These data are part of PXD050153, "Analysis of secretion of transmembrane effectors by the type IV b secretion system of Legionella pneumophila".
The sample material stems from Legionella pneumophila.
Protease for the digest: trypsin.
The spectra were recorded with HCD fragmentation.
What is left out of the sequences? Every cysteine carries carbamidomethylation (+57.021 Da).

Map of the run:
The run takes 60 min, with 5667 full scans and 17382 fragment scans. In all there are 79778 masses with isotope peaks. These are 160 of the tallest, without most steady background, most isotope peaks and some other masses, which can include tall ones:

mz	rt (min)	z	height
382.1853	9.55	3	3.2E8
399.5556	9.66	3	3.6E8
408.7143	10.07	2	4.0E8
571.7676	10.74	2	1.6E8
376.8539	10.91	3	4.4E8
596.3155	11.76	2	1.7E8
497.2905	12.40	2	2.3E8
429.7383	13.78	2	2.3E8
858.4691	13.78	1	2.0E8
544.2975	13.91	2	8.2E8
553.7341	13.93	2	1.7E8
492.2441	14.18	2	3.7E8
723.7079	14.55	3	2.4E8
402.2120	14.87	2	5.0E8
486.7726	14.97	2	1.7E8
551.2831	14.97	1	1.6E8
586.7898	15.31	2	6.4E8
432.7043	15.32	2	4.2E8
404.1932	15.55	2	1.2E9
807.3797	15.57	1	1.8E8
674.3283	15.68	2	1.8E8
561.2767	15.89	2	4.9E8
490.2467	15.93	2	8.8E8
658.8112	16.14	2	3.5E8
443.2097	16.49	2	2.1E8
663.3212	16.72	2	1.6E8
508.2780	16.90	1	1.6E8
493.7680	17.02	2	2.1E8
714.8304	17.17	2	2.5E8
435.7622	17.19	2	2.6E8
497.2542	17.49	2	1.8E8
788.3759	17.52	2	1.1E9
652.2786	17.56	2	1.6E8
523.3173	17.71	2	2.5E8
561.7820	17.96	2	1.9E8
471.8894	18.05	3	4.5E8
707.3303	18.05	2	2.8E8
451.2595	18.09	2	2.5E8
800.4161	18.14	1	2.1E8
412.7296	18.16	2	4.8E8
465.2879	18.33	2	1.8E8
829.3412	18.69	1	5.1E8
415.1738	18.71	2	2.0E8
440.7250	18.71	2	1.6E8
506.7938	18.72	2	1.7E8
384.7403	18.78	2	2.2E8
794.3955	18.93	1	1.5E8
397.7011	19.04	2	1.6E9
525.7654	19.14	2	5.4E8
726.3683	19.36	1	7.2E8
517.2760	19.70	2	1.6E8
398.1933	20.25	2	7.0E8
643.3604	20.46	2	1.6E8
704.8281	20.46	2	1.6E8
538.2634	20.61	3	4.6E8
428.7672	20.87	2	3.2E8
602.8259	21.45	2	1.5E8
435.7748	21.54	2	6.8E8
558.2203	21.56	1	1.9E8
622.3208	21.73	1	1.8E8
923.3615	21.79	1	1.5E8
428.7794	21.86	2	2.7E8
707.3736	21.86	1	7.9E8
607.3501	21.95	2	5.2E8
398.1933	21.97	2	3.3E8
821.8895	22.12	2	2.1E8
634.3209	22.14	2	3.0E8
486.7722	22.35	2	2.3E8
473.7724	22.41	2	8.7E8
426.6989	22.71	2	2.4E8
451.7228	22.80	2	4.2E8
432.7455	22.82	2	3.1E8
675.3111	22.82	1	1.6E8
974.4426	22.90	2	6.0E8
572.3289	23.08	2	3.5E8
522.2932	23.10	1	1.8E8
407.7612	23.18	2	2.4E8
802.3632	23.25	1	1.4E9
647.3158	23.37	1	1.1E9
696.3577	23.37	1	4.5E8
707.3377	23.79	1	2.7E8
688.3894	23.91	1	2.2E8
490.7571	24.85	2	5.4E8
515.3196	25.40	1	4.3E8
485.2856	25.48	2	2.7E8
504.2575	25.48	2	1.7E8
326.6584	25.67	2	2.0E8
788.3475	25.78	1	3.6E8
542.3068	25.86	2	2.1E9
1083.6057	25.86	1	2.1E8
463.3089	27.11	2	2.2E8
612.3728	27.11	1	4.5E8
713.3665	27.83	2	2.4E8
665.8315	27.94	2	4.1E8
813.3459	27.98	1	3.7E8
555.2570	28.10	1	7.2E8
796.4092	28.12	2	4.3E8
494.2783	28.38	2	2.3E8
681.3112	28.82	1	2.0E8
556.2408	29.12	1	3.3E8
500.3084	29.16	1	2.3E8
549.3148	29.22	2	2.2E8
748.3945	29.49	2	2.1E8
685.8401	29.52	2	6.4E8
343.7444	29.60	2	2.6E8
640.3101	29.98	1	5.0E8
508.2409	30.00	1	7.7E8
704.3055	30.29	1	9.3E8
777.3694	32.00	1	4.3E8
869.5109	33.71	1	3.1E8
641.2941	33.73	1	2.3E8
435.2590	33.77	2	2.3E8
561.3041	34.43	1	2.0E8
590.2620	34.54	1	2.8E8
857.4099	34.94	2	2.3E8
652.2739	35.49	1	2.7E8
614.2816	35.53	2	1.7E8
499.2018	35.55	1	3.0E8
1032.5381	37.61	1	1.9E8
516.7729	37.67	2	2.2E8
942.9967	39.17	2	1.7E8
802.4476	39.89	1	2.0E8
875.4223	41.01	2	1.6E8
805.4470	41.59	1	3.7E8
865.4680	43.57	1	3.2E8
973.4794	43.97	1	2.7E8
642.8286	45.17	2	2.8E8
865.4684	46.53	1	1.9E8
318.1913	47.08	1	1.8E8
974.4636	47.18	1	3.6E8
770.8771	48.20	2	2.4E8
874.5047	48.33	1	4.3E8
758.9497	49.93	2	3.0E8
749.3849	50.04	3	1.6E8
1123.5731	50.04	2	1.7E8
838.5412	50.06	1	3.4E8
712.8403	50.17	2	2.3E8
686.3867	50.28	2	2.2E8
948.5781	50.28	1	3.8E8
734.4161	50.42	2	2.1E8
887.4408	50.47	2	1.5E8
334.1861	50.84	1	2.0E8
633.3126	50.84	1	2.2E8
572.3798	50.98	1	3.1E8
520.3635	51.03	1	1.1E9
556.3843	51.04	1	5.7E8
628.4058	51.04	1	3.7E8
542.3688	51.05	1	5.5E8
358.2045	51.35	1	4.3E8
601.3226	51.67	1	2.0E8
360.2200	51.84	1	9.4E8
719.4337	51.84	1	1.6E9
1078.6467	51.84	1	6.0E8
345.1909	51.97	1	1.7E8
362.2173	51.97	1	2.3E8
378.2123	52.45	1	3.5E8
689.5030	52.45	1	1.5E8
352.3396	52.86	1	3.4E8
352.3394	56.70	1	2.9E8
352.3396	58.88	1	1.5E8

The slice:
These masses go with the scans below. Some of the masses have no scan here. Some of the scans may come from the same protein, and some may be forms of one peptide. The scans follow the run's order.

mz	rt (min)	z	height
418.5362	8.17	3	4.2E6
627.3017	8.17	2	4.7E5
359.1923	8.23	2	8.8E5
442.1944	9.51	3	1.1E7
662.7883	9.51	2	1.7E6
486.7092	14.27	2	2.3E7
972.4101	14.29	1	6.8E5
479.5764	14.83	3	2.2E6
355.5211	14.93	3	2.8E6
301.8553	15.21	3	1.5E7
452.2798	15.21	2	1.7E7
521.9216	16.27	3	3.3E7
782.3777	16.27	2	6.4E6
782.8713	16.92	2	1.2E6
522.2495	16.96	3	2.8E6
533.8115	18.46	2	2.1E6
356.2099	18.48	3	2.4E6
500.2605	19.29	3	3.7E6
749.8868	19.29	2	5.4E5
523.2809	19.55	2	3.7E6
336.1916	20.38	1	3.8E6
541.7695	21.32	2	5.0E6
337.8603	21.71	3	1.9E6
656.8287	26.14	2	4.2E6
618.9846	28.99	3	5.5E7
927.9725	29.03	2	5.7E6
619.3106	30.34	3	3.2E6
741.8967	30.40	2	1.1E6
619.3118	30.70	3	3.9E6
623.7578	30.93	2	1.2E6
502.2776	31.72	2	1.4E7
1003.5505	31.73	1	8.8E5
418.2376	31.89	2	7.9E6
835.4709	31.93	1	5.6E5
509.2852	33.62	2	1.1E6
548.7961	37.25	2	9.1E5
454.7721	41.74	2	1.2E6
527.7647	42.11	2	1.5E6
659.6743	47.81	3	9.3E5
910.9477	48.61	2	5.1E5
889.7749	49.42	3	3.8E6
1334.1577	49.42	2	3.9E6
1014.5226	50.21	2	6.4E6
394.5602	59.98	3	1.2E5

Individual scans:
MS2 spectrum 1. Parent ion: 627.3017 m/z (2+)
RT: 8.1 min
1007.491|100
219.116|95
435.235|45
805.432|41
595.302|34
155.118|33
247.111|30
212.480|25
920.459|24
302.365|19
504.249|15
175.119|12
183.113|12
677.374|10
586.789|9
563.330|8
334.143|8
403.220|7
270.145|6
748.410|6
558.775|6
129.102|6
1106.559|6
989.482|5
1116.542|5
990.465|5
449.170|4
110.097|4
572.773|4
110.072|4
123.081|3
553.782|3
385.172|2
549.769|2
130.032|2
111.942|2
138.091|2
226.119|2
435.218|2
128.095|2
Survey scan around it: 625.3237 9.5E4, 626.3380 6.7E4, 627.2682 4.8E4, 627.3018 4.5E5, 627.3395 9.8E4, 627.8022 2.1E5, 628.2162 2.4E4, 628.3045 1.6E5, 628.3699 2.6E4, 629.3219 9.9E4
Call: M[+15.9949]VSDGANKPYR
Match probability: 0.99
Also possible: none
Protein: NADH-quinone oxidoreductase subunit D (nuoD, Q5ZRU1)
Marked peaks: 175.119 -> y1, 435.235 -> y3, 563.330 -> y4, 677.374 -> y5, 748.410 -> y6, 805.432 -> y7, 403.220 -> y7(2+), 920.459 -> y8, 1007.491 -> y9, 504.249 -> y9(2+), 1106.559 -> y10, 553.782 -> y10(2+), 247.111 -> b2, 334.143 -> b3, 449.170 -> b4, 989.482 -> y9-H2O, 990.465 -> y9-NH3, 183.113 -> b2-CH4SO, 270.145 -> b3-CH4SO, 385.172 -> b4-CH4SO, 219.116 -> a2, 595.302 -> parent-CH4SO(2+)

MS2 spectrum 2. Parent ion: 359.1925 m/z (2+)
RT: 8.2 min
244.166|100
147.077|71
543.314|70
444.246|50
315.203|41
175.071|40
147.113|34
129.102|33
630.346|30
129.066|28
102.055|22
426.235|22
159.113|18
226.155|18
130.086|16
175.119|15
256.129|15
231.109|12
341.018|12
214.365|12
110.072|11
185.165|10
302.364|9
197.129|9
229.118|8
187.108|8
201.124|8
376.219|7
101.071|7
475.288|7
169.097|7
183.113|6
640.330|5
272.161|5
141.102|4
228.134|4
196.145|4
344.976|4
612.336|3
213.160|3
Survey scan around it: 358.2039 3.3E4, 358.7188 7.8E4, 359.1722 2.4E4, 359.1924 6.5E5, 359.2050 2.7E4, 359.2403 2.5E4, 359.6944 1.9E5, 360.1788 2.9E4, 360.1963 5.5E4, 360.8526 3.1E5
Call: SSVEAPK
Match probability: 0.99
Also possible: none
Protein: NADH-quinone oxidoreductase subunit D (nuoD, Q5ZRU1)
Marked peaks: 147.113 -> y1, 244.166 -> y2, 315.203 -> y3, 444.246 -> y4, 543.314 -> y5, 272.161 -> y5(2+), 630.346 -> y6, 175.071 -> b2, 129.102 -> y1-H2O, 130.086 -> y1-NH3, 226.155 -> y2-H2O, 426.235 -> y4-H2O, 612.336 -> y6-H2O, 256.129 -> b3-H2O, 147.077 -> a2, 141.102 -> internal-AP-CO, 159.113 -> internal-SV-CO, 169.097 -> internal-AP, 187.108 -> internal-SV, 201.124 -> internal-VE-CO, 229.118 -> internal-VE, 102.055 -> imm(E)

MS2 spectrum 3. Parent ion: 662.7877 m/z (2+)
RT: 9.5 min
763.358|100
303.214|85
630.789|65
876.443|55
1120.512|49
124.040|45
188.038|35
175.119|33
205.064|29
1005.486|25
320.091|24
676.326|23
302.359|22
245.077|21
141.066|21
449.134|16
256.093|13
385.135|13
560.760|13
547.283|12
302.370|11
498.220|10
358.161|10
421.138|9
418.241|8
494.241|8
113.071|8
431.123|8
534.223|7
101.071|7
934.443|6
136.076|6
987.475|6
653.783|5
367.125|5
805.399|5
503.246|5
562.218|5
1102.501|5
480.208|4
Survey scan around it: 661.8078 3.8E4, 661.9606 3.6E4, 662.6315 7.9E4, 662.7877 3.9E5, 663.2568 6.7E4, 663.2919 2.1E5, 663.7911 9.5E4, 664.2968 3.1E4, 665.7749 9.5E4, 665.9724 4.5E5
Call: GM[+15.9949]DELSEEDKR
Match probability: 0.99
Also possible: none
Protein: ATP synthase subunit beta (atpD, Q5ZRA1)
Marked peaks: 175.119 -> y1, 303.214 -> y2, 418.241 -> y3, 547.283 -> y4, 676.326 -> y5, 763.358 -> y6, 876.443 -> y7, 1005.486 -> y8, 503.246 -> y8(2+), 1120.512 -> y9, 560.760 -> y9(2+), 205.064 -> b2, 320.091 -> b3, 449.134 -> b4, 562.218 -> b5, 987.475 -> y8-H2O, 494.241 -> y8-H2O(2+), 1102.501 -> y9-H2O, 141.066 -> b2-CH4SO, 256.093 -> b3-CH4SO, 385.135 -> b4-CH4SO, 431.123 -> b4-H2O, 498.220 -> b5-CH4SO, 421.138 -> a4, 534.223 -> a5, 630.789 -> parent-CH4SO(2+), 653.783 -> parent-H2O(2+), 245.077 -> internal-DE, 358.161 -> internal-DEL

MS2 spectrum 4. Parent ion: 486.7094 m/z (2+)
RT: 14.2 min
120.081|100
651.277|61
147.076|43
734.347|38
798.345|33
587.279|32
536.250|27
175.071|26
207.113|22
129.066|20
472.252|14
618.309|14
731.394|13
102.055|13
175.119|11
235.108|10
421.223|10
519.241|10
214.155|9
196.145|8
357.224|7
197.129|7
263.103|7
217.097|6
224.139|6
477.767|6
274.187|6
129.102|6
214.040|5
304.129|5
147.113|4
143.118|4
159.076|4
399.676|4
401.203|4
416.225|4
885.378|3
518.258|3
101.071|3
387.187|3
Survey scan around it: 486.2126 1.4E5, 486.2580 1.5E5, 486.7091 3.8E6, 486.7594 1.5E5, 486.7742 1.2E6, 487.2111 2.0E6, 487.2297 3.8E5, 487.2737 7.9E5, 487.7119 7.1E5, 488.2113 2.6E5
Call: SSFDDM[+15.9949]VR
Match probability: 0.99
Also possible: none
Protein: NADH-quinone oxidoreductase subunit D (nuoD, Q5ZRU1)
Marked peaks: 175.119 -> y1, 274.187 -> y2, 421.223 -> y3, 536.250 -> y4, 651.277 -> y5, 798.345 -> y6, 399.676 -> y6(2+), 885.378 -> y7, 175.071 -> b2, 357.224 -> y3-CH4SO, 472.252 -> y4-CH4SO, 587.279 -> y5-CH4SO, 734.347 -> y6-CH4SO, 304.129 -> b3-H2O, 147.076 -> a2, 207.113 -> internal-SF-CO, 217.097 -> internal-SF-H2O, 235.108 -> internal-SF, 263.103 -> internal-FD, 120.081 -> imm(F)

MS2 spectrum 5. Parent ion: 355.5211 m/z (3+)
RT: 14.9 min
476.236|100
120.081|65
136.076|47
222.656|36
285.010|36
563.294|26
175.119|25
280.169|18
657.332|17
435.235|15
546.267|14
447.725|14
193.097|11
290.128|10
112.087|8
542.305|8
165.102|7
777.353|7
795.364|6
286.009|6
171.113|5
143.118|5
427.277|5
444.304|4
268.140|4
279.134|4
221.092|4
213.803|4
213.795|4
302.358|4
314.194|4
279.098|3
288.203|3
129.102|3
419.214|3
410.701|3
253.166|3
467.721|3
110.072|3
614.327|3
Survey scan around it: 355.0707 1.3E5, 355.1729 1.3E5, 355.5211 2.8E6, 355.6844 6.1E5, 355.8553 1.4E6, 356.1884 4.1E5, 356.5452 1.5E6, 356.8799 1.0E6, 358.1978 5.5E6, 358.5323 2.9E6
Call: IGGYDDLRR
Match probability: 0.99
Also possible: none
Protein: Methylamine utilization protein MauE (C3928_00670, A0A2S6F9A2)
Marked peaks: 175.119 -> y1, 444.304 -> y3, 222.656 -> y3(2+), 280.169 -> y4(2+), 419.214 -> y6(2+), 447.725 -> y7(2+), 476.236 -> y8(2+), 171.113 -> b2, 314.194 -> y2-NH3, 427.277 -> y3-NH3, 542.305 -> y4-NH3, 657.332 -> y5-NH3, 410.701 -> y6-NH3(2+), 467.721 -> y8-NH3(2+), 143.118 -> a2, 193.097 -> internal-GY-CO, 221.092 -> internal-GY, 279.098 -> internal-YD, 112.087 -> imm(R-NH3), 136.076 -> imm(Y)

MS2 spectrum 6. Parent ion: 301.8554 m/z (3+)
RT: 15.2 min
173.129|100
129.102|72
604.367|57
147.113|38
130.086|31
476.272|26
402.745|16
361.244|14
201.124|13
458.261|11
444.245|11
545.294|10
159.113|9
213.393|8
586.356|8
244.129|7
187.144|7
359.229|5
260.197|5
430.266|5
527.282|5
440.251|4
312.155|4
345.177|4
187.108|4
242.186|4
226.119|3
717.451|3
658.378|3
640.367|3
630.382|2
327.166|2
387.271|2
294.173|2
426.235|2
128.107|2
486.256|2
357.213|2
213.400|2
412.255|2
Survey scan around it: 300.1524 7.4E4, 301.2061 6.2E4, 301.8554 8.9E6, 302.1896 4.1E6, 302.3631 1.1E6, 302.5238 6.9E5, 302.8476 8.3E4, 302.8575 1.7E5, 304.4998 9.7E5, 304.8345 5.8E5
Call: VSLKDTIK
Match probability: 0.99
Also possible: none
Protein: ATP synthase subunit beta (atpD, Q5ZRA1)
Marked peaks: 147.113 -> y1, 260.197 -> y2, 361.244 -> y3, 476.272 -> y4, 604.367 -> y5, 717.451 -> y6, 359.229 -> y6(2+), 402.745 -> y7(2+), 187.108 -> b2, 129.102 -> y1-H2O, 130.086 -> y1-NH3, 242.186 -> y2-H2O, 458.261 -> y4-H2O, 586.356 -> y5-H2O, 294.173 -> y5-NH3(2+), 159.113 -> a2, 173.129 -> internal-SL-CO, 201.124 -> internal-SL, 244.129 -> internal-KD, 327.166 -> internal-KDT-H2O, 345.177 -> internal-KDT, 357.213 -> internal-LKD, 444.245 -> internal-SLKD

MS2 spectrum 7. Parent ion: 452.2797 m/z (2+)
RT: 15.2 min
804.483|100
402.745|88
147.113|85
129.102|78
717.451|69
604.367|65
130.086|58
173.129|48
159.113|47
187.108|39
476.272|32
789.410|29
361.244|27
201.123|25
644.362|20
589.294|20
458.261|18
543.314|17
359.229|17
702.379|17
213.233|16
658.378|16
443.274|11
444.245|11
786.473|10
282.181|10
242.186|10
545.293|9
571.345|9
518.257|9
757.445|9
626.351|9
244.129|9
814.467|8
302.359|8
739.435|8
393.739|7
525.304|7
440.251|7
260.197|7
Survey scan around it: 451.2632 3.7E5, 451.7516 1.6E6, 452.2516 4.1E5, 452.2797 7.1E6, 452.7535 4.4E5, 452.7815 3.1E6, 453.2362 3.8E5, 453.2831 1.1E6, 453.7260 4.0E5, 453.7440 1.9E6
The same neutral mass as scan 6, at another charge and at about the same time. The peaks in common include scan 6's y1, y2, y3, y4, y5, y6, y6(2+) and y7(2+).
Call: VSLKDTIK
Match probability: 0.99
Also possible: none
Protein: ATP synthase subunit beta (atpD, Q5ZRA1)
Marked peaks: 147.113 -> y1, 260.197 -> y2, 361.244 -> y3, 476.272 -> y4, 604.367 -> y5, 717.451 -> y6, 359.229 -> y6(2+), 804.483 -> y7, 402.745 -> y7(2+), 187.108 -> b2, 543.314 -> b5, 644.362 -> b6, 757.445 -> b7, 129.102 -> y1-H2O, 130.086 -> y1-NH3, 242.186 -> y2-H2O, 458.261 -> y4-H2O, 786.473 -> y7-H2O, 393.739 -> y7-H2O(2+), 282.181 -> b3-H2O, 525.304 -> b5-H2O, 626.351 -> b6-H2O, 739.435 -> b7-H2O, 159.113 -> a2, 443.274 -> parent-H2O(2+), 173.129 -> internal-SL-CO, 201.123 -> internal-SL, 244.129 -> internal-KD, 444.245 -> internal-SLKD

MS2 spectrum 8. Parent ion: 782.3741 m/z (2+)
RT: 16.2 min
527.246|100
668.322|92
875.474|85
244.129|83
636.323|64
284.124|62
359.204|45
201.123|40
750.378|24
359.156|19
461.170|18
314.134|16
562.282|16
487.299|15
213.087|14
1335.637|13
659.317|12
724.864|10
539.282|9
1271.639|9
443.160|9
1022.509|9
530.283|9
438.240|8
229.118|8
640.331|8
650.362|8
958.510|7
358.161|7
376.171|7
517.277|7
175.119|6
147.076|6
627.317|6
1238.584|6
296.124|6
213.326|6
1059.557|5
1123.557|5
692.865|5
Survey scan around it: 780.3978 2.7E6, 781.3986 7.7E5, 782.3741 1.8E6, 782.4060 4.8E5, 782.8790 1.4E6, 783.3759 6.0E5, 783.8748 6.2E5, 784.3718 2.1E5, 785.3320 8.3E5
Call: DLPDTM[+15.9949]PQYKPSR
Match probability: 0.90
Also possible: none
Protein: NADH-quinone oxidoreductase subunit D (nuoD, Q5ZRU1)
Marked peaks: 175.119 -> y1, 359.204 -> y3, 487.299 -> y4, 650.362 -> y5, 875.474 -> y7, 438.240 -> y7(2+), 1022.509 -> y8, 1123.557 -> y9, 562.282 -> y9(2+), 1238.584 -> y10, 1335.637 -> y11, 668.322 -> y11(2+), 724.864 -> y12(2+), 229.118 -> b2, 958.510 -> y8-CH4SO, 1059.557 -> y9-CH4SO, 530.283 -> y9-CH4SO(2+), 1271.639 -> y11-CH4SO, 636.323 -> y11-CH4SO(2+), 659.317 -> y11-H2O(2+), 692.865 -> y12-CH4SO(2+), 201.123 -> a2, 750.378 -> parent-CH4SO(2+), 213.087 -> internal-PD, 296.124 -> internal-PDT-H2O, 314.134 -> internal-PDT, 461.170 -> internal-PDTM[+15.9949], 517.277 -> internal-PQYK

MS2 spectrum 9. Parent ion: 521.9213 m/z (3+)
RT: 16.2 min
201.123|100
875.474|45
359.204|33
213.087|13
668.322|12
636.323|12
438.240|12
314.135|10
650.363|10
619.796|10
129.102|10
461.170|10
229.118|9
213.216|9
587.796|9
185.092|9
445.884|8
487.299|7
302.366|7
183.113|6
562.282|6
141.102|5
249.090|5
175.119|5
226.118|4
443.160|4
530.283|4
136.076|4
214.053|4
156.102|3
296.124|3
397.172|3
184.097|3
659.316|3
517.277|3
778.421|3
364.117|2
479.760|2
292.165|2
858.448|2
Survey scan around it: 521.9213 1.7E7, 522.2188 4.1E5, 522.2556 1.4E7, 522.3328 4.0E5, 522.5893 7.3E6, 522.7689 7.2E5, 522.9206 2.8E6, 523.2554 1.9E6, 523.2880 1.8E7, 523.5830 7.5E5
The same neutral mass as scan 8, at another charge and at about the same time. Recurring here: scan 8's y1, y3, y4, y5, y7, y7(2+), y9(2+) and y11(2+).
Call: DLPDTM[+15.9949]PQYKPSR
Match probability: 0.99
Also possible: none
Protein: NADH-quinone oxidoreductase subunit D (nuoD, Q5ZRU1)
Marked peaks: 175.119 -> y1, 359.204 -> y3, 487.299 -> y4, 650.363 -> y5, 778.421 -> y6, 875.474 -> y7, 438.240 -> y7(2+), 562.282 -> y9(2+), 619.796 -> y10(2+), 668.322 -> y11(2+), 445.884 -> y11(3+), 229.118 -> b2, 858.448 -> y7-NH3, 530.283 -> y9-CH4SO(2+), 587.796 -> y10-CH4SO(2+), 636.323 -> y11-CH4SO(2+), 659.316 -> y11-H2O(2+), 201.123 -> a2, 185.092 -> internal-PS, 213.087 -> internal-PD, 226.118 -> internal-PQ, 249.090 -> internal-TM[+15.9949], 292.165 -> internal-YK, 296.124 -> internal-PDT-H2O, 314.135 -> internal-PDT, 364.117 -> internal-DTM[+15.9949], 461.170 -> internal-PDTM[+15.9949], 517.277 -> internal-PQYK, 136.076 -> imm(Y)

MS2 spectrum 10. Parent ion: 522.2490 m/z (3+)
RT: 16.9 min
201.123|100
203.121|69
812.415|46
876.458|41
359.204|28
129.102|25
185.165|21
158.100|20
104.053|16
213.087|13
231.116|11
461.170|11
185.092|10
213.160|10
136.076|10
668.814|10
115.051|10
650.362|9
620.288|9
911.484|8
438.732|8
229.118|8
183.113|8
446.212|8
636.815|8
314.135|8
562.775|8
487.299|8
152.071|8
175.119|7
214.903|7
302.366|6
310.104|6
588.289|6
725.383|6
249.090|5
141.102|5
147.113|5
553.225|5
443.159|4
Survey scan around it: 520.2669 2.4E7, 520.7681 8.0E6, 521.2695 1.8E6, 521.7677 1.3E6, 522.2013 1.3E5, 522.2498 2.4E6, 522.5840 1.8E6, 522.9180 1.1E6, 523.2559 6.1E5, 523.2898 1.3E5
Against scan 9, the neutral mass is about 0.98 Da heavier. Recurring here: scan 9's b2, y1, y3, y4 and y5. Shifted by that mass, divided by the ion's charge: scan 9's y7 to 876.458, y7(2+) to 438.732, y9(2+) to 562.775, y10(2+) to 620.288, y11(2+) to 668.814.
Call: DLPDTM[+15.9949]PQ[+0.9840]YKPSR
Match probability: 0.95
Also possible: none
Protein: NADH-quinone oxidoreductase subunit D (nuoD, Q5ZRU1)
Marked peaks: 175.119 -> y1, 359.204 -> y3, 487.299 -> y4, 650.362 -> y5, 876.458 -> y7, 438.732 -> y7(2+), 562.775 -> y9(2+), 620.288 -> y10(2+), 668.814 -> y11(2+), 446.212 -> y11(3+), 229.118 -> b2, 588.289 -> y10-CH4SO(2+), 636.815 -> y11-CH4SO(2+), 201.123 -> a2, 185.092 -> internal-PS, 213.087 -> internal-PD, 249.090 -> internal-TM[+15.9949], 314.135 -> internal-PDT, 461.170 -> internal-PDTM[+15.9949], 104.053 -> imm(M), 136.076 -> imm(Y)

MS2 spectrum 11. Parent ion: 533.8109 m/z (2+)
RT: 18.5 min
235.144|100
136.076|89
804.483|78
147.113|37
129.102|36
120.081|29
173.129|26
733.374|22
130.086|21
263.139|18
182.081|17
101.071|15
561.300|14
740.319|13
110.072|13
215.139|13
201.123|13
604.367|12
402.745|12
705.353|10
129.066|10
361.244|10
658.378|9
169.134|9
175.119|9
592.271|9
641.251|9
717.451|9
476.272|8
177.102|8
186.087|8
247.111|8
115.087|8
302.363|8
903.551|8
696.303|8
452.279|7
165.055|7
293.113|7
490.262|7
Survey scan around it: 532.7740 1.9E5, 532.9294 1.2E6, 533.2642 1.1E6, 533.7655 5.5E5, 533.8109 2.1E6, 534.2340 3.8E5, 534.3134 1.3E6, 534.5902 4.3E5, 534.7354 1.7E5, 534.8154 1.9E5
Relative to scan 7, this peptide measures about 163.06 Da heavier. Recurring here: that scan's y1, y3, y4, y5, y6, y7 and y7(2+).
Call: YVSLKDTIK
Match probability: 0.99
Also possible: none
Protein: ATP synthase subunit beta (atpD, Q5ZRA1)
Marked peaks: 147.113 -> y1, 361.244 -> y3, 476.272 -> y4, 604.367 -> y5, 717.451 -> y6, 804.483 -> y7, 402.745 -> y7(2+), 903.551 -> y8, 452.279 -> y8(2+), 263.139 -> b2, 129.102 -> y1-H2O, 130.086 -> y1-NH3, 235.144 -> a2, 173.129 -> internal-SL-CO, 201.123 -> internal-SL, 215.139 -> internal-TI, 136.076 -> imm(Y)

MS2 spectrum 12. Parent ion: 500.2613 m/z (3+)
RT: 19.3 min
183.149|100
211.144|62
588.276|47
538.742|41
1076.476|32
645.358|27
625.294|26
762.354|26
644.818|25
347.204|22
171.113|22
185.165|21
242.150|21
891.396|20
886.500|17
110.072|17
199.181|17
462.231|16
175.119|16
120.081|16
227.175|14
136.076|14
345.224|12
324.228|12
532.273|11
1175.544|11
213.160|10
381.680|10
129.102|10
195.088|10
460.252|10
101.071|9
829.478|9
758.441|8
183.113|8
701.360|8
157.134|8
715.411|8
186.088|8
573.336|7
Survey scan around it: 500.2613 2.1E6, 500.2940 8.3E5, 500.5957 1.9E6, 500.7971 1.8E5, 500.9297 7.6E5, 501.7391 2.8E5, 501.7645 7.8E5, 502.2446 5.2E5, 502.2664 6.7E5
Call: PLIVGQEHYDTAR
Match probability: 0.99
Also possible: none
Protein: ATP synthase subunit beta (atpD, Q5ZRA1)
Marked peaks: 175.119 -> y1, 347.204 -> y3, 462.231 -> y4, 625.294 -> y5, 762.354 -> y6, 381.680 -> y6(2+), 891.396 -> y7, 1076.476 -> y9, 538.742 -> y9(2+), 1175.544 -> y10, 588.276 -> y10(2+), 644.818 -> y11(2+), 701.360 -> y12(2+), 211.144 -> b2, 324.228 -> b3, 183.149 -> a2, 185.165 -> internal-IV-CO, 186.088 -> internal-GQ, 199.181 -> internal-LI-CO, 213.160 -> internal-IV, 227.175 -> internal-LI, 101.071 -> imm(Q), 110.072 -> imm(H), 136.076 -> imm(Y)

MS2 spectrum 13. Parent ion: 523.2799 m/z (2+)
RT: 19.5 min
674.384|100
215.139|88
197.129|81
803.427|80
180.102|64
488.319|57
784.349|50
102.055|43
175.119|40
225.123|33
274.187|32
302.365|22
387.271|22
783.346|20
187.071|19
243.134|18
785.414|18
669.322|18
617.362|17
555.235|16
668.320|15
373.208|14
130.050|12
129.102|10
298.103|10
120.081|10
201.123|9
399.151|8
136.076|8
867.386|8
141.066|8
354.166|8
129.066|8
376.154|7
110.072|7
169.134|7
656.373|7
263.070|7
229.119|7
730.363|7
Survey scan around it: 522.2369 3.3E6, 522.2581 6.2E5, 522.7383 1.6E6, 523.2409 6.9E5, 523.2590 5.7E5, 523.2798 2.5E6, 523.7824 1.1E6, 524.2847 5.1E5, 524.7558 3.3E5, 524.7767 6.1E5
Call: ELEGETIVR
Match probability: 0.99
Also possible: none
Protein: NADH-quinone oxidoreductase subunit D (nuoD, Q5ZRU1)
Marked peaks: 175.119 -> y1, 274.187 -> y2, 387.271 -> y3, 488.319 -> y4, 617.362 -> y5, 674.384 -> y6, 803.427 -> y7, 243.134 -> b2, 656.373 -> y6-H2O, 785.414 -> y7-H2O, 225.123 -> b2-H2O, 354.166 -> b3-H2O, 102.055 -> a1, 215.139 -> a2, 187.071 -> internal-EG

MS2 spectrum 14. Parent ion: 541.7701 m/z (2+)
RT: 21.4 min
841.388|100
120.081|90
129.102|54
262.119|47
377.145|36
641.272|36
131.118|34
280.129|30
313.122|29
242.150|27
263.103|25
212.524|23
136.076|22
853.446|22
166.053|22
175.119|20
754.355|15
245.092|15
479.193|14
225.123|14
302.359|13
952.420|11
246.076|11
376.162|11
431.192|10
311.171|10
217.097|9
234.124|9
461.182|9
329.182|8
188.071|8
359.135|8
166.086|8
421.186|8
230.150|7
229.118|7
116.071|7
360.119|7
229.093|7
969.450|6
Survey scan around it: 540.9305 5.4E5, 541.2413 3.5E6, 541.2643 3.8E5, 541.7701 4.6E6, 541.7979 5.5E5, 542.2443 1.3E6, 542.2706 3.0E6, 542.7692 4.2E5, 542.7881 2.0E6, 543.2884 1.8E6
Call: IQSIGYMDR
Match probability: 0.99
Also possible: none
Protein: NADH-quinone oxidoreductase subunit D (nuoD, Q5ZRU1)
Marked peaks: 175.119 -> y1, 421.186 -> y3, 641.272 -> y5, 754.355 -> y6, 841.388 -> y7, 969.450 -> y8, 242.150 -> b2, 329.182 -> b3, 952.420 -> y8-NH3, 225.123 -> b2-NH3, 311.171 -> b3-H2O, 136.076 -> imm(Y)

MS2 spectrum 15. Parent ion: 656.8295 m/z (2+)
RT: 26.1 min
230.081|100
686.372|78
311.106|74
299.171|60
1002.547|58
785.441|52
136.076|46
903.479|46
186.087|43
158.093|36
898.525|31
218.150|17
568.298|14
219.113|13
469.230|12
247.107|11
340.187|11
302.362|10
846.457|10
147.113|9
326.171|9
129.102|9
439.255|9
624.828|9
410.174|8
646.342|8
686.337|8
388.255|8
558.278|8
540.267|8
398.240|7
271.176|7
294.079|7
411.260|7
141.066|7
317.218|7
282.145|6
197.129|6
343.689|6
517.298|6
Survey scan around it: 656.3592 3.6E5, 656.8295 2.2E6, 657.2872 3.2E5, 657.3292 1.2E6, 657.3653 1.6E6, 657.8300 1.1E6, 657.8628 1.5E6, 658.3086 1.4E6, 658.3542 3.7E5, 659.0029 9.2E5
Call: YM[+15.9949]VGSIEEAVAK
Match probability: 0.99
Also possible: none
Protein: ATP synthase subunit beta (atpD, Q5ZRA1)
Marked peaks: 147.113 -> y1, 218.150 -> y2, 317.218 -> y3, 388.255 -> y4, 517.298 -> y5, 646.342 -> y6, 846.457 -> y8, 903.479 -> y9, 1002.547 -> y10, 311.106 -> b2, 410.174 -> b3, 129.102 -> y1-H2O, 247.107 -> b2-CH4SO, 624.828 -> parent-CH4SO(2+), 136.076 -> imm(Y)

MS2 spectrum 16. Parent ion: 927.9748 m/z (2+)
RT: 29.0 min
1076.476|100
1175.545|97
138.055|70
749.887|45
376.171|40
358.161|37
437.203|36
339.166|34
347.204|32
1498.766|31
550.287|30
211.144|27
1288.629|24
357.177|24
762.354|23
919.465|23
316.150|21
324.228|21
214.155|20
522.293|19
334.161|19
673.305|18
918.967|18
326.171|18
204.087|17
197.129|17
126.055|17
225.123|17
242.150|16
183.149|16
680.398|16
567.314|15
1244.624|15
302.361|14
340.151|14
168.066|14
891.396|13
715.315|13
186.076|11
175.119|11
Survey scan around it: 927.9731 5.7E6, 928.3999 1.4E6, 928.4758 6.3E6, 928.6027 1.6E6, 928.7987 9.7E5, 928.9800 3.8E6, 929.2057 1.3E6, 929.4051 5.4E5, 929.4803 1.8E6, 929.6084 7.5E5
Relative to scan 12, this peptide measures about 356.17 Da heavier. Shared peaks include that scan's y1, y3, y6, y7, y9 and y10. Shifted by that mass: scan 12's b2 to 567.314 (b5 here), b3 to 680.398 (b6 here).
Call: QLDPLIVGQEHYDTAR
Match probability: 0.99
Also possible: none
Protein: ATP synthase subunit beta (atpD, Q5ZRA1)
Marked peaks: 175.119 -> y1, 347.204 -> y3, 762.354 -> y6, 891.396 -> y7, 1076.476 -> y9, 1175.545 -> y10, 1288.629 -> y11, 1498.766 -> y13, 749.887 -> y13(2+), 242.150 -> b2, 357.177 -> b3, 567.314 -> b5, 680.398 -> b6, 225.123 -> b2-NH3, 339.166 -> b3-H2O, 340.151 -> b3-NH3, 437.203 -> b4-NH3, 550.287 -> b5-NH3, 214.155 -> a2, 918.967 -> parent-H2O(2+), 919.465 -> parent-NH3(2+), 183.149 -> internal-PL-CO, 211.144 -> internal-PL, 324.228 -> internal-PLI, 326.171 -> internal-LDP

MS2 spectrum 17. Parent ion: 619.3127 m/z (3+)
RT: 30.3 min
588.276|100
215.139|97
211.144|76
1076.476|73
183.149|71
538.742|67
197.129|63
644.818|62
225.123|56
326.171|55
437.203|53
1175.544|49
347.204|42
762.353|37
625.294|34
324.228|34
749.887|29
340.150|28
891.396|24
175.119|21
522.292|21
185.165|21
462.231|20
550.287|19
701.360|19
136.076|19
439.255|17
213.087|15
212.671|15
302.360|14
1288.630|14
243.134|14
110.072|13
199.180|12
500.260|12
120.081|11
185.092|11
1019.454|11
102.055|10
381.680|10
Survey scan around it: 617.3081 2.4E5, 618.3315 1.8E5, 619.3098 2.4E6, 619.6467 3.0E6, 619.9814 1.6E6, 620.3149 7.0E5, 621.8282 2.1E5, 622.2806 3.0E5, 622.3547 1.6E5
Compared with scan 16, the neutral mass is about 0.98 Da heavier. Shared peaks include that scan's y1, y3, y6, y7, y9, y10, y11 and y13(2+). Moved by the same mass: that scan's b2 to 243.134.
Call: Q[+0.9840]LDPLIVGQEHYDTAR
Match probability: 0.99
Also possible: none
Protein: ATP synthase subunit beta (atpD, Q5ZRA1)
Marked peaks: 175.119 -> y1, 347.204 -> y3, 462.231 -> y4, 625.294 -> y5, 762.353 -> y6, 381.680 -> y6(2+), 891.396 -> y7, 1019.454 -> y8, 1076.476 -> y9, 538.742 -> y9(2+), 1175.544 -> y10, 588.276 -> y10(2+), 1288.630 -> y11, 644.818 -> y11(2+), 701.360 -> y12(2+), 749.887 -> y13(2+), 500.260 -> y13(3+), 243.134 -> b2, 225.123 -> b2-H2O, 340.150 -> b3-H2O, 437.203 -> b4-H2O, 550.287 -> b5-H2O, 102.055 -> a1, 215.139 -> a2, 183.149 -> internal-PL-CO, 185.092 -> internal-DP-CO, 211.144 -> internal-PL, 213.087 -> internal-DP, 324.228 -> internal-PLI, 326.171 -> internal-LDP, 439.255 -> internal-LDPL, 110.072 -> imm(H), 136.076 -> imm(Y)

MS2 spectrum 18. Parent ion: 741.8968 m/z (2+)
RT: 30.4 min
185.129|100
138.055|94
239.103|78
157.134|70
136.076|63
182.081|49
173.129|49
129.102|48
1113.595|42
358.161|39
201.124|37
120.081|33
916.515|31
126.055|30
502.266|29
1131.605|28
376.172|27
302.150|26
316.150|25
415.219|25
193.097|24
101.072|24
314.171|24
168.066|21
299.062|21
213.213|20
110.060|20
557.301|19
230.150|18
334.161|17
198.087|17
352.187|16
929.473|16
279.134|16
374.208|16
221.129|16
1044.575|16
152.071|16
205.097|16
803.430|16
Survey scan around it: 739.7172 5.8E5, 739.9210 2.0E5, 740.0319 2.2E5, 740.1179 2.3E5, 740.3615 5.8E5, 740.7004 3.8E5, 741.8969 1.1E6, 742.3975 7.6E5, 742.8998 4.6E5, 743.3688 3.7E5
Call: LAETKPYIQSIGY
Match probability: 0.99
Also possible: none
Protein: NADH-quinone oxidoreductase subunit D (nuoD, Q5ZRU1)
Marked peaks: 182.081 -> y1, 239.103 -> y2, 352.187 -> y3, 185.129 -> b2, 314.171 -> b3, 415.219 -> b4, 803.430 -> b7, 916.515 -> b8, 1044.575 -> b9, 1131.605 -> b10, 1113.595 -> b10-H2O, 557.301 -> b10-H2O(2+), 157.134 -> a2, 173.129 -> internal-SI-CO, 201.124 -> internal-SI, 230.150 -> internal-TK, 374.208 -> internal-PYI, 502.266 -> internal-PYIQ, 101.072 -> imm(Q), 136.076 -> imm(Y)

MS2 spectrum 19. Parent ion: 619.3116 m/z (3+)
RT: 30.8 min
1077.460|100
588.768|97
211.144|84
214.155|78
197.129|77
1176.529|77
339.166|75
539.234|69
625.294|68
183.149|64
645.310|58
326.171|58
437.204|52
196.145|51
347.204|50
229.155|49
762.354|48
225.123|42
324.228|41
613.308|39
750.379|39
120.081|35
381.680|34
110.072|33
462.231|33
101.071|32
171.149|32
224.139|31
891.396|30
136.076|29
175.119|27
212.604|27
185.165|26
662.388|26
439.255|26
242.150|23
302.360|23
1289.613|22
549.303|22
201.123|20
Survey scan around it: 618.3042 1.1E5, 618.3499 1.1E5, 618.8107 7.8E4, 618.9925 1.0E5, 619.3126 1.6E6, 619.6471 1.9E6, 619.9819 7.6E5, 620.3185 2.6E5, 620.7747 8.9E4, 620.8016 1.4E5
The same precursor as scan 17. A modification may sit on another residue here, which would move the fragments between the two sites. Shared peaks include that scan's y1, y3, y4, y5, y6, y6(2+) and y7.
Call: QLDPLIVGQ[+0.9840]EHYDTAR
Match probability: 0.98
Also possible: none
Protein: ATP synthase subunit beta (atpD, Q5ZRA1)
Marked peaks: 175.119 -> y1, 347.204 -> y3, 462.231 -> y4, 625.294 -> y5, 762.354 -> y6, 381.680 -> y6(2+), 891.396 -> y7, 1077.460 -> y9, 539.234 -> y9(2+), 1176.529 -> y10, 588.768 -> y10(2+), 1289.613 -> y11, 645.310 -> y11(2+), 750.379 -> y13(2+), 242.150 -> b2, 224.139 -> b2-H2O, 225.123 -> b2-NH3, 339.166 -> b3-H2O, 437.204 -> b4-NH3, 549.303 -> b5-H2O, 662.388 -> b6-H2O, 101.071 -> a1, 214.155 -> a2, 613.308 -> parent-H2O(3+), 183.149 -> internal-PL-CO, 211.144 -> internal-PL, 324.228 -> internal-PLI, 326.171 -> internal-LDP, 439.255 -> internal-LDPL, 110.072 -> imm(H), 136.076 -> imm(Y)

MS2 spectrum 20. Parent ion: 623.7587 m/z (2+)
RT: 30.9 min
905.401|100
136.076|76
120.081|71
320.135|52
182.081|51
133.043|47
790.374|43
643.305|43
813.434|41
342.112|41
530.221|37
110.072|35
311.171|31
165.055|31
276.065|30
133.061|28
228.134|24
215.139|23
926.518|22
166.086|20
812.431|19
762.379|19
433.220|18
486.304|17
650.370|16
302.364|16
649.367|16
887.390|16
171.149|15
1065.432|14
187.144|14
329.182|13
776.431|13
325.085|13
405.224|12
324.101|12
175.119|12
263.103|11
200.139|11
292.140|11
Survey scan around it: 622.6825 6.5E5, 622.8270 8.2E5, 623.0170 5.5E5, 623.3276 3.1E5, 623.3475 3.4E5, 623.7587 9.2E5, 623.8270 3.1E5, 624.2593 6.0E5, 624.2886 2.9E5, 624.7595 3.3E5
Call: EREDLFDCY
Match probability: 0.99
Also possible: none
Protein: NADH-quinone oxidoreductase subunit D (nuoD, Q5ZRU1)
Marked peaks: 182.081 -> y1, 342.112 -> y2, 530.221 -> b4, 643.305 -> b5, 790.374 -> b6, 905.401 -> b7, 1065.432 -> b8, 324.101 -> y2-H2O, 887.390 -> b7-H2O, 762.379 -> a6, 263.103 -> internal-FD, 276.065 -> internal-DC, 120.081 -> imm(F), 133.043 -> imm(C(cam)), 136.076 -> imm(Y)

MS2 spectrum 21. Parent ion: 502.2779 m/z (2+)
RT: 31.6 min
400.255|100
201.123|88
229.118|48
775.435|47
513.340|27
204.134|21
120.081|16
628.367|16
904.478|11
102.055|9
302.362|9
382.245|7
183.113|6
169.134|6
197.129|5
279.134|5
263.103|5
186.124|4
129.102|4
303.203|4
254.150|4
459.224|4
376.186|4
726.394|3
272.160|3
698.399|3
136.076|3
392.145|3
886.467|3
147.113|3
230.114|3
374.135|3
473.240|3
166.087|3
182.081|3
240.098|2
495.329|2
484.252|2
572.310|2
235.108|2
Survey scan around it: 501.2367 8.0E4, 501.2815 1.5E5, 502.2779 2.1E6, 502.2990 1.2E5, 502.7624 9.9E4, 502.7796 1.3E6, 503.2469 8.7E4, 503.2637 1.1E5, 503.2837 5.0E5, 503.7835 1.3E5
Call: VEFDIPVGK
Match probability: 0.99
Also possible: none
Protein: NADH-quinone oxidoreductase subunit D (nuoD, Q5ZRU1)
Marked peaks: 147.113 -> y1, 204.134 -> y2, 303.203 -> y3, 400.255 -> y4, 513.340 -> y5, 628.367 -> y6, 775.435 -> y7, 904.478 -> y8, 229.118 -> b2, 376.186 -> b3, 129.102 -> y1-H2O, 186.124 -> y2-H2O, 382.245 -> y4-H2O, 886.467 -> y8-H2O, 201.123 -> a2, 169.134 -> internal-PV-CO, 197.129 -> internal-PV, 235.108 -> internal-FD-CO, 254.150 -> internal-PVG, 263.103 -> internal-FD, 374.135 -> internal-EFD-H2O, 392.145 -> internal-EFD, 473.240 -> internal-FDIP, 102.055 -> imm(E), 120.081 -> imm(F)

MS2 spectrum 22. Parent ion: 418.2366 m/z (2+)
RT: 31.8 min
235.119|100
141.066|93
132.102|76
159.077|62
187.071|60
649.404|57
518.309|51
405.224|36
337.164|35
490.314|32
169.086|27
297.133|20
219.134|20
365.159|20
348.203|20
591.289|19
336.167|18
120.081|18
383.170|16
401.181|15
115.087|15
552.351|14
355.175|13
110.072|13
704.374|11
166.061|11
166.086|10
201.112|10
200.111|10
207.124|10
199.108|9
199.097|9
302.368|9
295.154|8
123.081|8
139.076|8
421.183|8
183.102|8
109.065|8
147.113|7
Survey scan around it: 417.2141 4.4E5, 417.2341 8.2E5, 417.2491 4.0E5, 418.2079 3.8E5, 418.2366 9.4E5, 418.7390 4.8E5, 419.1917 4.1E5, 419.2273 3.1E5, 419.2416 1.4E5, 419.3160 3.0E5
Call: ADPHIGLL
Match probability: 0.99
Also possible: none
Protein: NADH-quinone oxidoreductase subunit D (nuoD, Q5ZRU1)
Marked peaks: 132.102 -> y1, 552.351 -> y5, 649.404 -> y6, 187.071 -> b2, 421.183 -> b4, 591.289 -> b6, 704.374 -> b7, 159.077 -> a2, 348.203 -> internal-PHI, 405.224 -> internal-PHIG, 518.309 -> internal-PHIGL, 110.072 -> imm(H)

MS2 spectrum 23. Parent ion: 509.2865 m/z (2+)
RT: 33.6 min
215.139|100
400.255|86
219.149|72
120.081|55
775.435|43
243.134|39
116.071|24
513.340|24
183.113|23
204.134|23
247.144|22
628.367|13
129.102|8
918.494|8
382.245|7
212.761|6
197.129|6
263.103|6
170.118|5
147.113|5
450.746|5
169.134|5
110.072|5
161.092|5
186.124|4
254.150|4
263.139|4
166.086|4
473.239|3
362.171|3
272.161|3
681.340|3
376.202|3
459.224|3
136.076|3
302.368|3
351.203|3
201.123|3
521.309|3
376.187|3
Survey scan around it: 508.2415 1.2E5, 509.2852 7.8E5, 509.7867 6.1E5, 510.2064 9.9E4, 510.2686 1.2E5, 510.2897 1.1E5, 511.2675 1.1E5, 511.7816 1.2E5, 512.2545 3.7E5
Compared with scan 21, the neutral mass is about 14.02 Da heavier. Shared peaks include that scan's y1, y2, y4, y5, y6 and y7. Moved by the same mass: that scan's b2 to 243.134, y8 to 918.494.
Call: VE[+14.0157]FDIPVGK
Match probability: 0.90
Also possible: none
Protein: NADH-quinone oxidoreductase subunit D (nuoD, Q5ZRU1)
Marked peaks: 147.113 -> y1, 204.134 -> y2, 400.255 -> y4, 513.340 -> y5, 628.367 -> y6, 775.435 -> y7, 918.494 -> y8, 243.134 -> b2, 129.102 -> y1-H2O, 186.124 -> y2-H2O, 382.245 -> y4-H2O, 450.746 -> y8-H2O(2+), 215.139 -> a2, 169.134 -> internal-PV-CO, 197.129 -> internal-PV, 254.150 -> internal-PVG, 263.103 -> internal-FD, 376.187 -> internal-FDI, 473.239 -> internal-FDIP, 120.081 -> imm(F)

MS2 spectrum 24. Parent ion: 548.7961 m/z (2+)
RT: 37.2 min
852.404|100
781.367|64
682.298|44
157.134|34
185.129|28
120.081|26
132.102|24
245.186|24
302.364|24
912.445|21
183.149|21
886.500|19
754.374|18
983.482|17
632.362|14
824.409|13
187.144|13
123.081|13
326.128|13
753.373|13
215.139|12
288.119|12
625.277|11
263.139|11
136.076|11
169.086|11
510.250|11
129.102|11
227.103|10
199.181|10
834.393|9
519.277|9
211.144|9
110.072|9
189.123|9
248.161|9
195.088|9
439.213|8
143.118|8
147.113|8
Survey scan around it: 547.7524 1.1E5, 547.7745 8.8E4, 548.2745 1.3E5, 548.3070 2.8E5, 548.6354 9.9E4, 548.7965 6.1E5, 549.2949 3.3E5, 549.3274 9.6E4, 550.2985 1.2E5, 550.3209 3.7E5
Call: GHMLADGVAIL
Match probability: 0.99
Also possible: none
Protein: NADH-quinone oxidoreductase subunit D (nuoD, Q5ZRU1)
Marked peaks: 132.102 -> y1, 245.186 -> y2, 195.088 -> b2, 326.128 -> b3, 439.213 -> b4, 510.250 -> b5, 625.277 -> b6, 682.298 -> b7, 781.367 -> b8, 852.404 -> b9, 834.393 -> b9-H2O, 753.373 -> a8, 824.409 -> a9, 157.134 -> internal-LA-CO, 185.129 -> internal-LA, 110.072 -> imm(H)

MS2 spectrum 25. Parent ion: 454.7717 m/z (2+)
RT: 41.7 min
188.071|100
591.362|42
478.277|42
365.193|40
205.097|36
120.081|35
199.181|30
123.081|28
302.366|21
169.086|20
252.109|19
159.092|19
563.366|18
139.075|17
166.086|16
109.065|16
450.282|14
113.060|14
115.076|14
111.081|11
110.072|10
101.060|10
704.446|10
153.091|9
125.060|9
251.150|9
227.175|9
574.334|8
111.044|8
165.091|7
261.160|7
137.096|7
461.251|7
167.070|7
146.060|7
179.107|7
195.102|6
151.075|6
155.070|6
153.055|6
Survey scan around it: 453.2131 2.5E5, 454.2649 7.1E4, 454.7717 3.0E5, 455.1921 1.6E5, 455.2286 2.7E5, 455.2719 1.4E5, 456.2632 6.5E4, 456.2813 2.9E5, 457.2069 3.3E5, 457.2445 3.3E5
Call: ILNHLLW
Match probability: 0.90
Also possible: none
Protein: NADH-quinone oxidoreductase subunit D (nuoD, Q5ZRU1)
Marked peaks: 205.097 -> y1, 227.175 -> b2, 478.277 -> b4, 591.362 -> b5, 704.446 -> b6, 461.251 -> b4-NH3, 574.334 -> b5-NH3, 199.181 -> a2, 450.282 -> a4, 563.366 -> a5, 365.193 -> internal-LNH, 110.072 -> imm(H), 159.092 -> imm(W)

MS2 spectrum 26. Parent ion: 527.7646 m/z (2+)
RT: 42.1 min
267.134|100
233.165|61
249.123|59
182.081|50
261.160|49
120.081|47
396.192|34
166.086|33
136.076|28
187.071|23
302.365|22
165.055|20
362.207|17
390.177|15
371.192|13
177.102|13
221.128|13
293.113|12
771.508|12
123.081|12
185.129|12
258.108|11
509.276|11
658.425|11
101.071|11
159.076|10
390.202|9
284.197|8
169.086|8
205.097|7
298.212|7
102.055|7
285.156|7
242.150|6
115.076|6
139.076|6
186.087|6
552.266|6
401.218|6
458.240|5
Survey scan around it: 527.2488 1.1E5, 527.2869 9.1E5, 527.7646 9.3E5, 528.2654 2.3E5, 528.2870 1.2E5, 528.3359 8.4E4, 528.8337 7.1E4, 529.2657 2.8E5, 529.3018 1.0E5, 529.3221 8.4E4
Call: GFQGILAGEY
Match probability: 0.80
Also possible: none
Protein: ATP synthase subunit beta (atpD, Q5ZRA1), if the peptide is right
Marked peaks: 182.081 -> y1, 552.266 -> y5, 205.097 -> b2, 390.177 -> b4, 293.113 -> y2-H2O, 177.102 -> a2, 242.150 -> internal-LAG, 258.108 -> internal-AGE, 284.197 -> internal-GIL, 298.212 -> internal-ILA, 371.192 -> internal-LAGE, 101.071 -> imm(Q), 102.055 -> imm(E), 120.081 -> imm(F), 136.076 -> imm(Y)

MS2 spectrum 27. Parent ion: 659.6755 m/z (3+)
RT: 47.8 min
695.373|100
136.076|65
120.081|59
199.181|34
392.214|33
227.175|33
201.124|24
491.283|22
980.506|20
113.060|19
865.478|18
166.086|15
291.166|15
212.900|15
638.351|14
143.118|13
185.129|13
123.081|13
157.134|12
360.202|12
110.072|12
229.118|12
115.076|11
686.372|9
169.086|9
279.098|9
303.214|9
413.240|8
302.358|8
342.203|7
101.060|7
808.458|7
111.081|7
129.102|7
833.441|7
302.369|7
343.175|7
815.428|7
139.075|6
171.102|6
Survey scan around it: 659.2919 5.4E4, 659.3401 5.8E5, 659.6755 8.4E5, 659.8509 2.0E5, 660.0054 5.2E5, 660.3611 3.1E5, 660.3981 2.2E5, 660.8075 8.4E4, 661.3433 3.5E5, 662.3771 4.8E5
Call: none found

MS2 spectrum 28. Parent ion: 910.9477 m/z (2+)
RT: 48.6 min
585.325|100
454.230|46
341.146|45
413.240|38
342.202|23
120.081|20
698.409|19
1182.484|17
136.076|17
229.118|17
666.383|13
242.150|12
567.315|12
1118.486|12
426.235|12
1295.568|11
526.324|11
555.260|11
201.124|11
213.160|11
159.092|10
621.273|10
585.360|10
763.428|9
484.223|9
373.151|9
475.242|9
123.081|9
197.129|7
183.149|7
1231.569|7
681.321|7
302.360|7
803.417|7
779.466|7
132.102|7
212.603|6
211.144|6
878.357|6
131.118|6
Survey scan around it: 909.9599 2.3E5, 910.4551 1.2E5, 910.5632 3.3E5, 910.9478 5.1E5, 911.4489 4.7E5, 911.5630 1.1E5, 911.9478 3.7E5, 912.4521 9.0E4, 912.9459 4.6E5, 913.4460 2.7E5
Call: none found

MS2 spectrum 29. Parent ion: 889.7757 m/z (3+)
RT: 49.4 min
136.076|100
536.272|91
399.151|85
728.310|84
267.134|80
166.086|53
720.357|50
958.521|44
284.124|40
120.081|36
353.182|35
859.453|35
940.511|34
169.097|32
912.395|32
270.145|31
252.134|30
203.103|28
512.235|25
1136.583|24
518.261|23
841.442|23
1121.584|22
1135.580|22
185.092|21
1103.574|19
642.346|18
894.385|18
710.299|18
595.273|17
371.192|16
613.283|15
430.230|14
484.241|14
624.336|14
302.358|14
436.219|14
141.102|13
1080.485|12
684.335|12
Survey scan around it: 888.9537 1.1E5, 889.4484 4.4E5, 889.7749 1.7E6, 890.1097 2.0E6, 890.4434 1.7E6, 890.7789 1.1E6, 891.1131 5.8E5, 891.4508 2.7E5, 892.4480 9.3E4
Call: TGSITSIQAVYVPADDLTDPSPATTF
Match probability: 0.90
Also possible: none
Protein: ATP synthase subunit beta (atpD, Q5ZRA1)
Marked peaks: 166.086 -> y1, 267.134 -> y2, 536.272 -> y5, 720.357 -> y7, 859.453 -> b9, 958.521 -> b10, 1121.584 -> b11, 518.261 -> y5-H2O, 642.346 -> b7-H2O, 841.442 -> b9-H2O, 940.511 -> b10-H2O, 1103.574 -> b11-H2O, 141.102 -> internal-PA-CO, 169.097 -> internal-PA, 185.092 -> internal-PS, 203.103 -> internal-TT, 252.134 -> internal-PAT-H2O, 270.145 -> internal-PAT, 284.124 -> internal-PAD, 353.182 -> internal-PSPA, 371.192 -> internal-PATT, 399.151 -> internal-PADD, 430.230 -> internal-TSIQ, 512.235 -> internal-PADDL, 613.283 -> internal-PADDLT, 120.081 -> imm(F), 136.076 -> imm(Y)

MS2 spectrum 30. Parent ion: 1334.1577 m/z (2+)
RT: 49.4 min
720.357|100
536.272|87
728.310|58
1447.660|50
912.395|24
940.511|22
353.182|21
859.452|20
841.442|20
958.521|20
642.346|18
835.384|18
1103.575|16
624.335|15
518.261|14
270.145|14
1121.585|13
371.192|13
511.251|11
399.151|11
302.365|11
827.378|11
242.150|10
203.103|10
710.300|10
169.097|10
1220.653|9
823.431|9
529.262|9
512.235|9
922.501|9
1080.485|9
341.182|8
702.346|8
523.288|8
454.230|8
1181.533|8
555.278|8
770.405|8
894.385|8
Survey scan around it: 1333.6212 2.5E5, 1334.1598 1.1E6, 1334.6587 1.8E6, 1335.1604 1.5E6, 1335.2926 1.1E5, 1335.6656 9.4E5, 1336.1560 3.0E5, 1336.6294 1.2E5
Same neutral mass as scan 29, in a different charge state and at about the same time. Recurring here: scan 29's b9, b10, b11, y5 and y7.
Call: TGSITSIQAVYVPADDLTDPSPATTF
Match probability: 0.90
Also possible: none
Protein: ATP synthase subunit beta (atpD, Q5ZRA1)
Marked peaks: 536.272 -> y5, 720.357 -> y7, 835.384 -> y8, 1447.660 -> y14, 859.452 -> b9, 958.521 -> b10, 1121.585 -> b11, 1220.653 -> b12, 518.261 -> y5-H2O, 702.346 -> y7-H2O, 341.182 -> b4-H2O, 529.262 -> b6-H2O, 642.346 -> b7-H2O, 770.405 -> b8-H2O, 841.442 -> b9-H2O, 940.511 -> b10-H2O, 1103.575 -> b11-H2O, 169.097 -> internal-PA, 203.103 -> internal-TT, 242.150 -> internal-IQ, 270.145 -> internal-PAT, 353.182 -> internal-PSPA, 371.192 -> internal-PATT, 399.151 -> internal-PADD, 454.230 -> internal-PSPAT, 512.235 -> internal-PADDL, 555.278 -> internal-PSPATT

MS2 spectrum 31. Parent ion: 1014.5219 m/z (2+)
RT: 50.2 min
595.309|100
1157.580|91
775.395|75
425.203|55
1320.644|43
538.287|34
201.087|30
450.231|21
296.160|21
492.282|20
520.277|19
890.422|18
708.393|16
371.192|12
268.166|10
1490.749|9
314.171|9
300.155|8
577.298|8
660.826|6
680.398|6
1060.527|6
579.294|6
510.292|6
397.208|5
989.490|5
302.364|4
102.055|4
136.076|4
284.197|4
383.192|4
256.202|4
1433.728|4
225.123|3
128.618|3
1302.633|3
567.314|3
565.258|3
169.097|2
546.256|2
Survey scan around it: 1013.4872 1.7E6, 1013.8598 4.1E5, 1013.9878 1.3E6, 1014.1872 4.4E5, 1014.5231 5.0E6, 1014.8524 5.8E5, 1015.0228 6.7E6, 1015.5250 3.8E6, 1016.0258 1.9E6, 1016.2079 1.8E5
Call: [-17.0265]-QIAELGIYPAVDPLDSTSR
Match probability: 0.99
Also possible: none
Protein: ATP synthase subunit beta (atpD, Q5ZRA1)
Marked peaks: 450.231 -> y4, 565.258 -> y5, 775.395 -> y7, 890.422 -> y8, 989.490 -> y9, 1060.527 -> y10, 1157.580 -> y11, 579.294 -> y11(2+), 1320.644 -> y12, 660.826 -> y12(2+), 1433.728 -> y13, 1490.749 -> y14, 225.123 -> b2, 296.160 -> b3, 425.203 -> b4, 538.287 -> b5, 595.309 -> b6, 708.393 -> b7, 1302.633 -> y12-H2O, 520.277 -> b5-H2O, 577.298 -> b6-H2O, 268.166 -> a3, 397.208 -> a4, 510.292 -> a5, 567.314 -> a6, 680.398 -> a7, 169.097 -> internal-PA, 201.087 -> internal-AE, 284.197 -> internal-LGI, 300.155 -> internal-ELG, 314.171 -> internal-IAE, 371.192 -> internal-AELG, 383.192 -> internal-PAVD, 102.055 -> imm(E), 136.076 -> imm(Y)

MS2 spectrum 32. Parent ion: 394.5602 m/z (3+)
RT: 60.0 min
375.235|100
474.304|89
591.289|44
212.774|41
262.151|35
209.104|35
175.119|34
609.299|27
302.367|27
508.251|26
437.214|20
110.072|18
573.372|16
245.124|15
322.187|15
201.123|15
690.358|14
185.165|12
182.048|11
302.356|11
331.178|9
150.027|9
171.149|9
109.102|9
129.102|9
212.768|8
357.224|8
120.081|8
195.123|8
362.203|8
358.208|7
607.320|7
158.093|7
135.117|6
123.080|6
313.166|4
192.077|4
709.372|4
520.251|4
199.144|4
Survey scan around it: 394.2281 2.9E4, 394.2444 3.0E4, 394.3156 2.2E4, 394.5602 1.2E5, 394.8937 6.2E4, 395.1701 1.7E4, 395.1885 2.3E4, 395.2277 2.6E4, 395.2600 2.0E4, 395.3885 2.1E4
Call: AHLDATVVLSR
Match probability: 0.99
Also possible: none
Protein: ATP synthase subunit beta (atpD, Q5ZRA1)
Marked peaks: 175.119 -> y1, 262.151 -> y2, 375.235 -> y3, 474.304 -> y4, 573.372 -> y5, 209.104 -> b2, 322.187 -> b3, 437.214 -> b4, 508.251 -> b5, 609.299 -> b6, 158.093 -> y1-NH3, 245.124 -> y2-NH3, 357.224 -> y3-H2O, 358.208 -> y3-NH3, 591.289 -> b6-H2O, 690.358 -> b7-H2O, 171.149 -> internal-VV-CO, 199.144 -> internal-VV, 201.123 -> internal-TV, 110.072 -> imm(H)

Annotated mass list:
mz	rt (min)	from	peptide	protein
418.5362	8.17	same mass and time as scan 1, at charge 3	M[+15.9949]VSDGANKPYR	nuoD
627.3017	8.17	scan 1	M[+15.9949]VSDGANKPYR	nuoD
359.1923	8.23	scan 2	SSVEAPK	nuoD
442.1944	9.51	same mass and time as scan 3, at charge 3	GM[+15.9949]DELSEEDKR	atpD
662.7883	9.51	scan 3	GM[+15.9949]DELSEEDKR	atpD
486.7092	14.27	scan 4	SSFDDM[+15.9949]VR	nuoD
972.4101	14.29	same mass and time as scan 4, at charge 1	SSFDDM[+15.9949]VR	nuoD
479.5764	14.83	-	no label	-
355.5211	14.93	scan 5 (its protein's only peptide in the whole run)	IGGYDDLRR	Methylamine utilization protein MauE (A0A2S6F9A2) (rests on one peptide)
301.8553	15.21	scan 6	VSLKDTIK	atpD
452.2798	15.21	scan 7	VSLKDTIK	atpD
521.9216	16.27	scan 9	DLPDTM[+15.9949]PQYKPSR	nuoD
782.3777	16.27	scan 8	DLPDTM[+15.9949]PQYKPSR	nuoD
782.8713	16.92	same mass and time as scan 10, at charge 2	DLPDTM[+15.9949]PQ[+0.9840]YKPSR	nuoD
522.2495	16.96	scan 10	DLPDTM[+15.9949]PQ[+0.9840]YKPSR	nuoD
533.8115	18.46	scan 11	YVSLKDTIK	atpD
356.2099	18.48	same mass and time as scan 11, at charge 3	YVSLKDTIK	atpD
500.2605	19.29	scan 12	PLIVGQEHYDTAR	atpD
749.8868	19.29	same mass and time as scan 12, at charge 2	PLIVGQEHYDTAR	atpD
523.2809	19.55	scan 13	ELEGETIVR	nuoD
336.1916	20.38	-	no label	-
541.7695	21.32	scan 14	IQSIGYMDR	nuoD
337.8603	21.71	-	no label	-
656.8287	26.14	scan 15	YM[+15.9949]VGSIEEAVAK	atpD
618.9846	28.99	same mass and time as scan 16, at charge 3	QLDPLIVGQEHYDTAR	atpD
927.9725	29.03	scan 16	QLDPLIVGQEHYDTAR	atpD
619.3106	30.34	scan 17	Q[+0.9840]LDPLIVGQEHYDTAR	atpD
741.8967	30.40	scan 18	LAETKPYIQSIGY	nuoD
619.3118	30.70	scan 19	QLDPLIVGQ[+0.9840]EHYDTAR	atpD
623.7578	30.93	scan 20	EREDLFDCY	nuoD
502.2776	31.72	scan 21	VEFDIPVGK	nuoD
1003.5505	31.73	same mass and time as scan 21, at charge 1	VEFDIPVGK	nuoD
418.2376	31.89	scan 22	ADPHIGLL	nuoD
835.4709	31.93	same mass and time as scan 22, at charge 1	ADPHIGLL	nuoD
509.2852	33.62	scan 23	VE[+14.0157]FDIPVGK	nuoD
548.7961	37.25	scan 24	GHMLADGVAIL	nuoD
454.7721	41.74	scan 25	ILNHLLW	nuoD
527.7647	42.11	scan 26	GFQGILAGEY (uncertain)	atpD, if the peptide is right
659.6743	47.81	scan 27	no label	-
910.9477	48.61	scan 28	no label	-
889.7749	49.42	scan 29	TGSITSIQAVYVPADDLTDPSPATTF	atpD
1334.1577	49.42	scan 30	TGSITSIQAVYVPADDLTDPSPATTF	atpD
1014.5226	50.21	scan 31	[-17.0265]-QIAELGIYPAVDPLDSTSR	atpD
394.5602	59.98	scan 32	AHLDATVVLSR	atpD

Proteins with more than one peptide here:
- Scans 1, 2, 4, 8, 9, 10, 13, 14, 18, 20, 21, 22, 23, 24 and 25: 12 peptides of NADH-quinone oxidoreductase subunit D (nuoD, Q5ZRU1). These scans cover residues 27-43, 50-65, 107-113, 133-141, 162-174, 266-274, 352-358, 365-375 and 387-405 of its 417 residues.
- Scans 3, 6, 7, 11, 12, 15, 16, 17, 19, 29, 30, 31 and 32: 9 peptides of ATP synthase subunit beta (atpD, Q5ZRA1). These scans cover residues 286-357, 377-387, 416-424 and 443-454 of its 458 residues. Scan 26 may belong here too.